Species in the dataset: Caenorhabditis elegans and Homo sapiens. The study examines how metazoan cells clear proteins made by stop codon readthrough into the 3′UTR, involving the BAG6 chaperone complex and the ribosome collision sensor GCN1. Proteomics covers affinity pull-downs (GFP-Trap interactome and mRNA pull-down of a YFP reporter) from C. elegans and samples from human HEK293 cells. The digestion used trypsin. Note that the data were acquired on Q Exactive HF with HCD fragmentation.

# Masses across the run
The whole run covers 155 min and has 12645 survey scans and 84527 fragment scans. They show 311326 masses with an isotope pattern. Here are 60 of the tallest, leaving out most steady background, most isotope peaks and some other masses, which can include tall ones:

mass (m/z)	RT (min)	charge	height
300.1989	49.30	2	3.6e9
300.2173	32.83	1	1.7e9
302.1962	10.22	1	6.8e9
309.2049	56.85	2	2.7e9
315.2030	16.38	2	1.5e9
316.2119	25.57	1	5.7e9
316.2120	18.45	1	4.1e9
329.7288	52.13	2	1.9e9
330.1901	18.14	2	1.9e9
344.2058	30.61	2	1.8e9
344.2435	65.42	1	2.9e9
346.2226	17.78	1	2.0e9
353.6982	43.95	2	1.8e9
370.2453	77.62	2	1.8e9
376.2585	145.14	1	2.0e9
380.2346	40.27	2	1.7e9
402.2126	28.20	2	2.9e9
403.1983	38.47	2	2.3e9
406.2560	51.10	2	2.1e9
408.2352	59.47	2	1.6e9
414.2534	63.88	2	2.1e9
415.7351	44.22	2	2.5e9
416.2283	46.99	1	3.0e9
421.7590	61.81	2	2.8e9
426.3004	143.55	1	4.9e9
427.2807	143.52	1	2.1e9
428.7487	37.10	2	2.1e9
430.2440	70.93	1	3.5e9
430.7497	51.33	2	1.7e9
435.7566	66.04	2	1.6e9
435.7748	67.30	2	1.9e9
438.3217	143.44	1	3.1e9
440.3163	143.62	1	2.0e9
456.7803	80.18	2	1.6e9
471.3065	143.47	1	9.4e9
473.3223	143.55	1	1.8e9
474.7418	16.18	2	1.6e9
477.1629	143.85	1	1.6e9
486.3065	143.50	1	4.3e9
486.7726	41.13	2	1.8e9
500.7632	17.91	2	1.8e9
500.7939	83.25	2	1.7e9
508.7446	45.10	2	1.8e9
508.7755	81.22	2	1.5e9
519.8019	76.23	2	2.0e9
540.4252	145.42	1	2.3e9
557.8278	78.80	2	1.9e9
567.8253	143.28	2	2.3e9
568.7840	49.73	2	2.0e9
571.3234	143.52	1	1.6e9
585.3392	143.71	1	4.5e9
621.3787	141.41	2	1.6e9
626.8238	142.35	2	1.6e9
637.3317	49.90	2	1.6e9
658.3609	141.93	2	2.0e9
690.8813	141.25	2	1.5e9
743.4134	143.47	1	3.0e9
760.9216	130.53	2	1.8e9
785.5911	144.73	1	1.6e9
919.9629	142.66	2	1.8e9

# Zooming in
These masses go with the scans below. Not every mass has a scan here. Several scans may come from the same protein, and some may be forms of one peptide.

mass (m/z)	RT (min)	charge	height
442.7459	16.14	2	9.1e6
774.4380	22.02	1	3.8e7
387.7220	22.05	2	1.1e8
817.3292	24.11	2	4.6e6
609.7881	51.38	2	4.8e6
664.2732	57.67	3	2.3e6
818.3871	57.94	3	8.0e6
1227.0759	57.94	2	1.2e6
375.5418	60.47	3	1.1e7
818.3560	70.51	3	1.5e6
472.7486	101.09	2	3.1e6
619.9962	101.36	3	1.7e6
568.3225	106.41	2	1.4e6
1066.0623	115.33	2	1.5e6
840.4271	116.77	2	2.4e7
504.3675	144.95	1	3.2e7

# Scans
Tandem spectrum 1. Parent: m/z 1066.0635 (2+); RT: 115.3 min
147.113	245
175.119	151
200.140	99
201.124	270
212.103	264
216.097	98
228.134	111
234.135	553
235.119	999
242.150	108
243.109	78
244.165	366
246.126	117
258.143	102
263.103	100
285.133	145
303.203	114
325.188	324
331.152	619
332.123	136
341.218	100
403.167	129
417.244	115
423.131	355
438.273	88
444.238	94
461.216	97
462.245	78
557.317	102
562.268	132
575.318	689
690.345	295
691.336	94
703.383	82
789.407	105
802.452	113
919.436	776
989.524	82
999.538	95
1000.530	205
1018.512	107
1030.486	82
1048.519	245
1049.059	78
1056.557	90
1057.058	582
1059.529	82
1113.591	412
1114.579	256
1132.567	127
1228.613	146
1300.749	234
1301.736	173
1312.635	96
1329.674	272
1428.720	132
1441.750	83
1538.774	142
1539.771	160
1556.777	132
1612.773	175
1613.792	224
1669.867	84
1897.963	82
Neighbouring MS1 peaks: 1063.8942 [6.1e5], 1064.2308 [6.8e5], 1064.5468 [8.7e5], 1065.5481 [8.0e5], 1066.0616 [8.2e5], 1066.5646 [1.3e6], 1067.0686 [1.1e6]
ID: HPNLLQVTDGGPLVDGTNGVK
Match confidence: 0.99
From: Anamorsin homolog (T20B12.7, P41847)
Interpreted peaks: 147.11 -> y1, 303.20 -> y3, 417.24 -> y4, 575.32 -> y6, 690.35 -> y7, 789.41 -> y8, 999.54 -> y10, 1056.56 -> y11, 1113.59 -> y12, 1228.61 -> y13, 1329.67 -> y14, 1428.72 -> y15, 1669.87 -> y17, 235.12 -> b2, 462.25 -> b4, 703.38 -> b6, 802.45 -> b7, 1018.51 -> b9, 1132.57 -> b11, 1556.78 -> b15, 1312.64 -> y14-NH3, 331.15 -> b3-H2O, 444.24 -> b4-H2O, 557.32 -> b5-H2O, 1000.53 -> b9-H2O, 1114.58 -> b11-H2O, 1538.77 -> b15-H2O, 1539.77 -> b15-NH3, 1057.06 -> parent-H2O++, 200.14 -> internal NL-CO, 201.12 -> internal VT, 212.10 -> internal PN, 216.10 -> internal TN, 228.13 -> internal NL, 242.15 -> internal LQ, 325.19 -> internal PNL, 341.22 -> internal NLL

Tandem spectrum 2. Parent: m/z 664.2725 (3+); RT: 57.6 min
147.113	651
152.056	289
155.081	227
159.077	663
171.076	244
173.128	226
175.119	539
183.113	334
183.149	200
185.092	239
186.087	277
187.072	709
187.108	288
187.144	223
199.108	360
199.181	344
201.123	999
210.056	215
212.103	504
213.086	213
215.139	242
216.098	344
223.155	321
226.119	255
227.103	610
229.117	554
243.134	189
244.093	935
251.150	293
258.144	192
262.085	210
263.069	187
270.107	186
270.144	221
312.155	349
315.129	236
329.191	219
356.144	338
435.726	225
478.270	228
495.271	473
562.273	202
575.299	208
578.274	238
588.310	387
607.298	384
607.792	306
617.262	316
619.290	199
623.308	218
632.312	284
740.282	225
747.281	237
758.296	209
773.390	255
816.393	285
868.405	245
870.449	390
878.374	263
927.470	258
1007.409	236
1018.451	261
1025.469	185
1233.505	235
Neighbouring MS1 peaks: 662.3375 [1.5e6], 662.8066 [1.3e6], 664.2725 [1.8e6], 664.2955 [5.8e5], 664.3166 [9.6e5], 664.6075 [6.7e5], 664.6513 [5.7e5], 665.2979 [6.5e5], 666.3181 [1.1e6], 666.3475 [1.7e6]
ID: DAGAGGEEAPEEGSDDKDEL
Match confidence: 0.90
From: Heat shock 70 kDa protein C (hsp-3, P27420)
Interpreted peaks: 619.29 -> y5, 878.37 -> y8, 1007.41 -> y9, 1233.51 -> y11, 617.26 -> y11++, 187.07 -> b2, 244.09 -> b3, 315.13 -> b4, 758.30 -> b9, 243.13 -> y2-H2O, 740.28 -> b9-H2O, 159.08 -> a2, 216.10 -> a3, 186.09 -> internal GAG, 356.14 -> internal PEE

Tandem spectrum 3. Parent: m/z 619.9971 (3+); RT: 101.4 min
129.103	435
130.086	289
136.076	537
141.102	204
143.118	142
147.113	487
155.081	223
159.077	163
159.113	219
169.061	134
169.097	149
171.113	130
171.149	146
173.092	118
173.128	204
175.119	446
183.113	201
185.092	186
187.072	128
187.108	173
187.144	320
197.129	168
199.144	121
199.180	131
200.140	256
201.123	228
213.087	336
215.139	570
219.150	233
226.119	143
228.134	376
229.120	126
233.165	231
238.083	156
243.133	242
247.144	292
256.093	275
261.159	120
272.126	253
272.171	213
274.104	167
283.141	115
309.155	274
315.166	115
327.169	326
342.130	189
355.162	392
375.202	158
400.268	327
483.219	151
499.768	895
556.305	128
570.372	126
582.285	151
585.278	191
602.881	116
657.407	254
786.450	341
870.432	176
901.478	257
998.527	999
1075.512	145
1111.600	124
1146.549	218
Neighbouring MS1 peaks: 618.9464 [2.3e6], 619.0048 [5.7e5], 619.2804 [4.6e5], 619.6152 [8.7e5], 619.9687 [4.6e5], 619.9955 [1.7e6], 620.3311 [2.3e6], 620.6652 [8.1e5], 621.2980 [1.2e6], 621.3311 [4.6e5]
ID: EGSVQVFLPDESAVPRK
Match confidence: 0.99
From: Extracellular serine/threonine protein kinase CeFam20 (famk-1, Q9XTW2)
Interpreted peaks: 147.11 -> y1, 400.27 -> y3, 570.37 -> y5, 657.41 -> y6, 786.45 -> y7, 901.48 -> y8, 998.53 -> y9, 499.77 -> y9++, 1111.60 -> y10, 556.31 -> y10++, 187.07 -> b2, 274.10 -> b3, 129.10 -> y1-H2O, 130.09 -> y1-NH3, 169.06 -> b2-H2O, 256.09 -> b3-H2O, 355.16 -> b4-H2O, 483.22 -> b5-H2O, 582.29 -> b6-H2O, 159.08 -> a2, 315.17 -> internal SVQ, 342.13 -> internal PDE, 375.20 -> internal QVF

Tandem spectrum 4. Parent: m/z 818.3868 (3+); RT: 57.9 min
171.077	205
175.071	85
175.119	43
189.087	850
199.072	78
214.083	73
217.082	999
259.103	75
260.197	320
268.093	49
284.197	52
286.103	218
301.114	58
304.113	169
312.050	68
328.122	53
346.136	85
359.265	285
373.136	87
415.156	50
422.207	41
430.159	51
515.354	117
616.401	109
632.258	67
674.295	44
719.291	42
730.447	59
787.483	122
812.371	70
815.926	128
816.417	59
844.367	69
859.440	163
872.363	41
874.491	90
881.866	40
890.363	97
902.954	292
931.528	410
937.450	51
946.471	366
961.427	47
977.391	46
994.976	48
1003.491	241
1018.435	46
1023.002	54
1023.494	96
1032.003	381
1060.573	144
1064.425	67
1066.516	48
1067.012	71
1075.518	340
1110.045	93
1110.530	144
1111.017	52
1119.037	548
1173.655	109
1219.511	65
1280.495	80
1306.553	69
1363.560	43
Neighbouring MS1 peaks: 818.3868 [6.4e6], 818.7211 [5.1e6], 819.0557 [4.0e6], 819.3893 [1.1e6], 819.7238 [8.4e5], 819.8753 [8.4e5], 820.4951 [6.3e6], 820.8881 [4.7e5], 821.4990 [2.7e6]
ID: SESSGNSSSGREDLEGSGNTGVVIK
Match confidence: 0.99
From: ADP-ribosylation factor-like protein 6-interacting protein 4 (CELE_F54H12.7, Q3HKD2)
Interpreted peaks: 260.20 -> y2, 359.27 -> y3, 515.35 -> y5, 616.40 -> y6, 730.45 -> y7, 874.49 -> y9, 931.53 -> y10, 1060.57 -> y11, 1173.66 -> y12, 815.93 -> y16++, 859.44 -> y17++, 902.95 -> y18++, 946.47 -> y19++, 1003.49 -> y20++, 1032.00 -> y21++, 1075.52 -> y22++, 1119.04 -> y23++, 217.08 -> b2, 304.11 -> b3, 1280.50 -> b13, 994.98 -> y20-NH3++, 1023.00 -> y21-H2O++, 1023.49 -> y21-NH3++, 1066.52 -> y22-H2O++, 1067.01 -> y22-NH3++, 1110.05 -> y23-H2O++, 1110.53 -> y23-NH3++, 199.07 -> b2-H2O, 286.10 -> b3-H2O, 373.14 -> b4-H2O, 430.16 -> b5-H2O, 189.09 -> a2, 812.37 -> parent-H2O+++, 175.07 -> internal SS, 259.10 -> internal SGN, 346.14 -> internal SSGN

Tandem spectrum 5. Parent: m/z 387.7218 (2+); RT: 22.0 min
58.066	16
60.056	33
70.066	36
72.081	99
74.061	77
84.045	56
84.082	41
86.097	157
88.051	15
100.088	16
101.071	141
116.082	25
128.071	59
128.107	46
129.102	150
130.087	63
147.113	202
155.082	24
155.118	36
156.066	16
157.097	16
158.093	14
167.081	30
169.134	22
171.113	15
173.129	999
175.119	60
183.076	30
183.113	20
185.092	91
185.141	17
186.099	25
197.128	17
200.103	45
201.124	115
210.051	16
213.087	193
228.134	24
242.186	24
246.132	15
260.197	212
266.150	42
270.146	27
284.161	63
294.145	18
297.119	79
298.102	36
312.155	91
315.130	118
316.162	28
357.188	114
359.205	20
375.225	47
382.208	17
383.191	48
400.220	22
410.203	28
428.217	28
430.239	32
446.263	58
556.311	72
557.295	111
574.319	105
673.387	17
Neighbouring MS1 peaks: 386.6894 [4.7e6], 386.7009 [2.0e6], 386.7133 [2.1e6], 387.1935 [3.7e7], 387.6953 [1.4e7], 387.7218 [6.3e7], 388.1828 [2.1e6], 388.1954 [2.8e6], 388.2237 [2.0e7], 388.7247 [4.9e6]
ID: TVQADIK
Match confidence: 0.99
From: Heat shock 70 kDa protein C (hsp-3, P27420)
Interpreted peaks: 147.11 -> y1, 260.20 -> y2, 375.23 -> y3, 446.26 -> y4, 574.32 -> y5, 673.39 -> y6, 201.12 -> b2, 400.22 -> b4, 129.10 -> y1-H2O, 130.09 -> y1-NH3, 242.19 -> y2-H2O, 556.31 -> y5-H2O, 557.30 -> y5-NH3, 183.11 -> b2-H2O, 312.16 -> b3-NH3, 382.21 -> b4-H2O, 383.19 -> b4-NH3, 74.06 -> a1, 173.13 -> a2, 200.10 -> internal QA, 228.13 -> internal VQ, 315.13 -> internal QAD, 428.22 -> internal QADI, 72.08 -> immonium V, 84.05 -> immonium Q-NH3, 84.08 -> immonium K-NH3, 86.10 -> immonium L/I, 101.07 -> immonium Q

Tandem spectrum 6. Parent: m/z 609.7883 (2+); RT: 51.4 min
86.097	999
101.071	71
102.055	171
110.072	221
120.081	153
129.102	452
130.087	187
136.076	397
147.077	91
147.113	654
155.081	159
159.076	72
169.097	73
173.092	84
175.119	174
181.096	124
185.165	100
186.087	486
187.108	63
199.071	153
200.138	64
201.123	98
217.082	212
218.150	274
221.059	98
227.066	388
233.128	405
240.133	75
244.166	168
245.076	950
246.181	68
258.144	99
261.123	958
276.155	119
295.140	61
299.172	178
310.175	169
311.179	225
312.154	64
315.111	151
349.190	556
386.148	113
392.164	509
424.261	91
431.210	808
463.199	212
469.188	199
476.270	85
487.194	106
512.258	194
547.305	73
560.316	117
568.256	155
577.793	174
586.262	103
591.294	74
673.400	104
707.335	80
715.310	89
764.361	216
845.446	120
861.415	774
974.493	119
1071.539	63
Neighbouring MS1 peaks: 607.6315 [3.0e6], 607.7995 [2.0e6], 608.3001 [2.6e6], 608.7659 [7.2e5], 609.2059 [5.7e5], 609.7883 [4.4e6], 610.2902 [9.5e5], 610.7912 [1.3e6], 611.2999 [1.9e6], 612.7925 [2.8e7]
ID: EDIPGC[+57.0215]ATVEK
Match confidence: 0.99
From: ADP-ribosylation factor-like protein 6-interacting protein 4 (CELE_F54H12.7, Q3HKD2)
Interpreted peaks: 147.11 -> y1, 276.16 -> y2, 476.27 -> y4, 547.31 -> y5, 707.34 -> y6, 764.36 -> y7, 861.42 -> y8, 431.21 -> y8++, 974.49 -> y9, 245.08 -> b2, 129.10 -> y1-H2O, 130.09 -> y1-NH3, 258.14 -> y2-H2O, 227.07 -> b2-H2O, 102.06 -> a1, 217.08 -> a2, 315.11 -> internal PGC[+57.0215], 386.15 -> internal PGC[+57.0215]A, 487.19 -> internal PGC[+57.0215]AT, 586.26 -> internal PGC[+57.0215]ATV, 86.10 -> immonium L/I
Likely interfering peptide: M[+15.9949]PEGDLGNTIR, 2+, precursor 609.79. Ions: 175.12 -> y1, 560.32 -> y5, 673.40 -> y6, 845.45 -> y8, 1071.54 -> y10

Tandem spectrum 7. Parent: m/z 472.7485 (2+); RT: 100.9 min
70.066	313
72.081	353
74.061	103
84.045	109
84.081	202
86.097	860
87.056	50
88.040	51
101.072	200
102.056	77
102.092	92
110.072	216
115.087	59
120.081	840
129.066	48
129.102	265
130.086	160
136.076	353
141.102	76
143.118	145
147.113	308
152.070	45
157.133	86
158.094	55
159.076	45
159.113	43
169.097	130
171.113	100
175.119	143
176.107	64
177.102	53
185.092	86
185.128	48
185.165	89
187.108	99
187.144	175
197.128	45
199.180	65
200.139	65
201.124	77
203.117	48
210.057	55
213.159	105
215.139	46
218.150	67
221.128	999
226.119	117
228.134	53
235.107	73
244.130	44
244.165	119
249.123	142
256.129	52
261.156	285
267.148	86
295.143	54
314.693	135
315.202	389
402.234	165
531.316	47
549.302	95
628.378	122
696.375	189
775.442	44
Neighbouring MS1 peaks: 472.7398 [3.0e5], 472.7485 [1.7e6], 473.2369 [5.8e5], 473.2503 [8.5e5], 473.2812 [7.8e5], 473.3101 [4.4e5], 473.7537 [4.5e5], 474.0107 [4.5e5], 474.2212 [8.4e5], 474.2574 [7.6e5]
ID: TFFFSPAK
Match confidence: 0.99
From: Extracellular serine/threonine protein kinase CeFam20 (famk-1, Q9XTW2)
Interpreted peaks: 147.11 -> y1, 218.15 -> y2, 315.20 -> y3, 402.23 -> y4, 549.30 -> y5, 696.38 -> y6, 249.12 -> b2, 129.10 -> y1-H2O, 130.09 -> y1-NH3, 200.14 -> y2-H2O, 201.12 -> y2-NH3, 74.06 -> a1, 221.13 -> a2, 256.13 -> internal SPA, 70.07 -> immonium P, 84.08 -> immonium K-NH3, 120.08 -> immonium F

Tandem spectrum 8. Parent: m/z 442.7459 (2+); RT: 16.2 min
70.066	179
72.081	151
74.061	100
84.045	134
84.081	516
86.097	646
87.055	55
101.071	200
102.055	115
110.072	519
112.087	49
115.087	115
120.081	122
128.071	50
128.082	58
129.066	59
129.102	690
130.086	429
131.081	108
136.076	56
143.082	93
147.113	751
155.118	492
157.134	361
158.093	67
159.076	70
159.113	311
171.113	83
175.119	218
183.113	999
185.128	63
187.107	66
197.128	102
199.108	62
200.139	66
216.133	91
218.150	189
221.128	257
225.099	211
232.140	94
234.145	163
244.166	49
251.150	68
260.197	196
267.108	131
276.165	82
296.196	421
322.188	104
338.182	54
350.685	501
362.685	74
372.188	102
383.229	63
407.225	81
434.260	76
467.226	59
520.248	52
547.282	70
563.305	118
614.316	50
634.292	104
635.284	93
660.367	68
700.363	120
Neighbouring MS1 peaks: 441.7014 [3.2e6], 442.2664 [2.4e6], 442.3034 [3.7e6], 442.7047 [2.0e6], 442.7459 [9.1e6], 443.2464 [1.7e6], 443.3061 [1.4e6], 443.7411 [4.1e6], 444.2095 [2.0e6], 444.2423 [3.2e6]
ID: ALHESLSK
Match confidence: 0.99
From: Extracellular serine/threonine protein kinase CeFam20 (famk-1, Q9XTW2)
Interpreted peaks: 147.11 -> y1, 234.15 -> y2, 434.26 -> y4, 563.31 -> y5, 700.36 -> y6, 350.69 -> y6++, 407.23 -> y7++, 185.13 -> b2, 322.19 -> b3, 129.10 -> y1-H2O, 130.09 -> y1-NH3, 216.13 -> y2-H2O, 520.25 -> b5-H2O, 157.13 -> a2, 467.23 -> internal LHES, 84.05 -> immonium E-H2O, 84.08 -> immonium K-NH3, 86.10 -> immonium L/I, 102.06 -> immonium E, 110.07 -> immonium H

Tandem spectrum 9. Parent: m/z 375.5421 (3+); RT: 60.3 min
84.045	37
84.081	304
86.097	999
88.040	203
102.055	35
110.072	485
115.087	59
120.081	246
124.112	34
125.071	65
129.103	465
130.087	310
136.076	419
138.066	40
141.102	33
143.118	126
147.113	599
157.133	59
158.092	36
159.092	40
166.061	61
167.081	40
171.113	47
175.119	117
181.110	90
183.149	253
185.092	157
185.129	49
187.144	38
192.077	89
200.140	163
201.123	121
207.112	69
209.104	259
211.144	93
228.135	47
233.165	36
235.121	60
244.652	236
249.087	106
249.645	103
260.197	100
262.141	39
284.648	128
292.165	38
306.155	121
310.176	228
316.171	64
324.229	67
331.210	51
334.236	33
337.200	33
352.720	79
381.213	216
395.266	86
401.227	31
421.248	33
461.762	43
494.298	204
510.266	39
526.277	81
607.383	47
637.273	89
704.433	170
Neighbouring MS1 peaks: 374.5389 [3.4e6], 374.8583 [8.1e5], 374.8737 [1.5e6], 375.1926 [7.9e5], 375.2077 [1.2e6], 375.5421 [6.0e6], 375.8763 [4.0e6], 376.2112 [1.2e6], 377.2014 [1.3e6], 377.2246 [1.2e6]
ID: DPAHPILAYK
Match confidence: 0.99
From: Extracellular serine/threonine protein kinase CeFam20 (famk-1, Q9XTW2)
Interpreted peaks: 147.11 -> y1, 310.18 -> y2, 381.21 -> y3, 494.30 -> y4, 607.38 -> y5, 704.43 -> y6, 352.72 -> y6++, 421.25 -> y7++, 337.20 -> y9+++, 129.10 -> y1-H2O, 130.09 -> y1-NH3, 292.17 -> y2-H2O, 88.04 -> a1, 185.09 -> a2, 157.13 -> internal LA-CO, 181.11 -> internal AH-CO, 183.15 -> internal PI-CO, 185.13 -> internal LA, 209.10 -> internal AH, 211.14 -> internal PI, 235.12 -> internal HP, 306.16 -> internal PAH, 324.23 -> internal PIL, 395.27 -> internal PILA, 84.08 -> immonium K-NH3, 86.10 -> immonium L/I, 110.07 -> immonium H, 136.08 -> immonium Y

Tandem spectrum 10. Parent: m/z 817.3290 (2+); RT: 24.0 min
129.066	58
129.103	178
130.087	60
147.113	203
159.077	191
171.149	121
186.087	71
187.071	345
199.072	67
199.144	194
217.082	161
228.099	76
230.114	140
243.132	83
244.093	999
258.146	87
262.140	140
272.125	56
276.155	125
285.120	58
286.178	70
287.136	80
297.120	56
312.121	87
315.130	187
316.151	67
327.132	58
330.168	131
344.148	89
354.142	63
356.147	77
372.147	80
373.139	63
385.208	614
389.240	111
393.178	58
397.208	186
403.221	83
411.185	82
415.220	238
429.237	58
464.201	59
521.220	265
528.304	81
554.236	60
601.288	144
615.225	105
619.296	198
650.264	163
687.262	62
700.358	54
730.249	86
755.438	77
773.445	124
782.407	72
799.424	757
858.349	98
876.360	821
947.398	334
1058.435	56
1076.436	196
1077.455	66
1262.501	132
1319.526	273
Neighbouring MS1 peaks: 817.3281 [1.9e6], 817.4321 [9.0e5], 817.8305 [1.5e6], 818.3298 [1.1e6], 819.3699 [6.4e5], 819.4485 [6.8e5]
Compared with scan 2, this peptide measures about 357.15 Da lighter. Shared peaks include scan 2's b2, b3 and b4. Shifted by that mass: scan 2's y5 to 262.14 (y2 here), y8 to 521.22 (y5 here), y9 to 650.26 (y6 here), y11 to 876.36 (y8 here).
ID: DAGAGGEEAPEEGSDDK
Match confidence: 0.99
From: Heat shock 70 kDa protein C (hsp-3, P27420)
Interpreted peaks: 147.11 -> y1, 262.14 -> y2, 464.20 -> y4, 521.22 -> y5, 650.26 -> y6, 876.36 -> y8, 947.40 -> y9, 1076.44 -> y10, 1262.50 -> y12, 1319.53 -> y13, 187.07 -> b2, 244.09 -> b3, 315.13 -> b4, 372.15 -> b5, 687.26 -> b8, 129.10 -> y1-H2O, 130.09 -> y1-NH3, 858.35 -> y8-H2O, 1058.44 -> y10-H2O, 297.12 -> b4-H2O, 354.14 -> b5-H2O, 159.08 -> a2, 287.14 -> a4, 129.07 -> internal AG, 186.09 -> internal GAG, 356.15 -> internal PEE, 373.14 -> internal GGEE, 615.23 -> internal PEEGSD

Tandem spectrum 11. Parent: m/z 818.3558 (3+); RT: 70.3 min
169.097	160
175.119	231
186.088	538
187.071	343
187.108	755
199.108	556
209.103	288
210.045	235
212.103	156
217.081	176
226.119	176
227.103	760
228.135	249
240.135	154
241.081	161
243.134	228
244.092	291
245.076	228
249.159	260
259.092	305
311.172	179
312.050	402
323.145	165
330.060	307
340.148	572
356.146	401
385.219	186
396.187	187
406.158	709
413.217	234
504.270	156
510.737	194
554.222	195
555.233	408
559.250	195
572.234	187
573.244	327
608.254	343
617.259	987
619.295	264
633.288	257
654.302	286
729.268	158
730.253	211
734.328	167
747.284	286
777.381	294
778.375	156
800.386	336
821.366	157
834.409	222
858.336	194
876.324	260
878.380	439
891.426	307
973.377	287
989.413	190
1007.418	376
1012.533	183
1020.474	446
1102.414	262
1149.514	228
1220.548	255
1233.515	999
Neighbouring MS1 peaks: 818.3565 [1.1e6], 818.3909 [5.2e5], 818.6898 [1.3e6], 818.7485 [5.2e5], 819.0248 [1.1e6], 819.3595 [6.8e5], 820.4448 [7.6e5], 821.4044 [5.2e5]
Relative to scan 2, this peptide measures about 462.25 Da heavier. Recurring here: scan 2's y5, y8, y9, y11 and y11++. Moved by the same mass: scan 2's b4 to 777.38 (b7 here), b9 to 1220.55 (b12 here).
ID: LYK[+58.0055]DAGAGGEEAPEEGSDDKDEL
Match confidence: 0.65
Other contenders: other - 0.35
From: Heat shock 70 kDa protein C (hsp-3, P27420), if the peptide is right
Interpreted peaks: 504.27 -> y4, 619.30 -> y5, 734.33 -> y6, 821.37 -> y7, 878.38 -> y8, 1007.42 -> y9, 1233.52 -> y11, 617.26 -> y11++, 777.38 -> b7, 834.41 -> b8, 891.43 -> b9, 1020.47 -> b10, 510.74 -> b10++, 1149.51 -> b11, 1220.55 -> b12, 243.13 -> y2-H2O, 989.41 -> y9-H2O, 608.25 -> y11-H2O++, 249.16 -> a2, 186.09 -> internal GAG, 244.09 -> internal DAG, 356.15 -> internal PEE

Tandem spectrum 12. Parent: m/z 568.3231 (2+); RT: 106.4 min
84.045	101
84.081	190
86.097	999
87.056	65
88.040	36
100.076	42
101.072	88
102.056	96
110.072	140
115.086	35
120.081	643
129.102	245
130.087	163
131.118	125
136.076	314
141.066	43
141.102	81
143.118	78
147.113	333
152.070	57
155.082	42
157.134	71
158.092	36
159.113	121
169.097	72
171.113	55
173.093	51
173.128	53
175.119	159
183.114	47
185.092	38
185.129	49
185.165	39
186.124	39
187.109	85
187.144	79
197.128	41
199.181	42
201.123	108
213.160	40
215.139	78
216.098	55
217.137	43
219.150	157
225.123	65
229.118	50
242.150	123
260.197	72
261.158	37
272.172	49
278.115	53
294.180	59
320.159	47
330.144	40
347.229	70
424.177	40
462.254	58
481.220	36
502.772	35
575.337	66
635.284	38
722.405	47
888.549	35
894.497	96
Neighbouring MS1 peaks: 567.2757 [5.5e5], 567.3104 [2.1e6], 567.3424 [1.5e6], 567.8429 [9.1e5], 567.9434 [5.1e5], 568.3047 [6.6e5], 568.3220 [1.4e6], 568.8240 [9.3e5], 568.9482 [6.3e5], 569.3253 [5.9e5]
ID: IQTAFIDSLK
Match confidence: 0.99
From: Serine/threonine-protein kinase pink-1, mitochondrial (pink-1, Q09298)
Interpreted peaks: 147.11 -> y1, 260.20 -> y2, 347.23 -> y3, 462.25 -> y4, 575.34 -> y5, 722.41 -> y6, 894.50 -> y8, 242.15 -> b2, 129.10 -> y1-H2O, 130.09 -> y1-NH3, 502.77 -> y9-H2O++, 225.12 -> b2-NH3, 155.08 -> internal TA-H2O, 173.09 -> internal TA, 173.13 -> internal SL-CO, 183.11 -> internal SL-H2O, 201.12 -> internal SL, 229.12 -> internal ID, 261.16 -> internal FI, 320.16 -> internal TAF, 84.05 -> immonium Q-NH3, 84.08 -> immonium K-NH3, 86.10 -> immonium L/I, 88.04 -> immonium D, 101.07 -> immonium Q, 120.08 -> immonium F

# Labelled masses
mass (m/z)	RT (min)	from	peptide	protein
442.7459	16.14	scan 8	ALHESLSK	famk-1
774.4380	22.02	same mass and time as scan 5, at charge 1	TVQADIK	hsp-3
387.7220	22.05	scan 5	TVQADIK	hsp-3
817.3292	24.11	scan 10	DAGAGGEEAPEEGSDDK	hsp-3
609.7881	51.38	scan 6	EDIPGC[+57.0215]ATVEK	ADP-ribosylation factor-like protein 6-interacting protein 4 (Q3HKD2)
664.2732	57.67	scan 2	DAGAGGEEAPEEGSDDKDEL	hsp-3
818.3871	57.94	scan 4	SESSGNSSSGREDLEGSGNTGVVIK	ADP-ribosylation factor-like protein 6-interacting protein 4 (Q3HKD2)
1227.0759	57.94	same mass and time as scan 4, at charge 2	SESSGNSSSGREDLEGSGNTGVVIK	ADP-ribosylation factor-like protein 6-interacting protein 4 (Q3HKD2)
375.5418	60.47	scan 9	DPAHPILAYK	famk-1
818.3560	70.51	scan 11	LYK[+58.0055]DAGAGGEEAPEEGSDDKDEL (uncertain)	hsp-3, if the peptide is right
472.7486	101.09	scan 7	TFFFSPAK	famk-1
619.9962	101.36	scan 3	EGSVQVFLPDESAVPRK	famk-1
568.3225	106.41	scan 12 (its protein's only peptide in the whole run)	IQTAFIDSLK	pink-1 (rests on one peptide)
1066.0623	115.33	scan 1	HPNLLQVTDGGPLVDGTNGVK	T20B12.7
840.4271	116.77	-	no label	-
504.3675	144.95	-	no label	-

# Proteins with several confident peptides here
- Scans 2, 5 and 10: 3 peptides of Heat shock 70 kDa protein C (hsp-3, P27420). These scans cover residues 113-119 and 642-661 of its 661 residues. Scan 11 may belong here too.
- Scans 3, 7, 8 and 9: 4 peptides of Extracellular serine/threonine protein kinase CeFam20 (famk-1, Q9XTW2). These scans cover residues 258-265, 291-307 and 433-450 of its 512 residues.
- Scans 4 and 6: 2 peptides of ADP-ribosylation factor-like protein 6-interacting protein 4 (CELE_F54H12.7, Q3HKD2). These scans cover residues 14-38 and 59-69 of its 145 residues.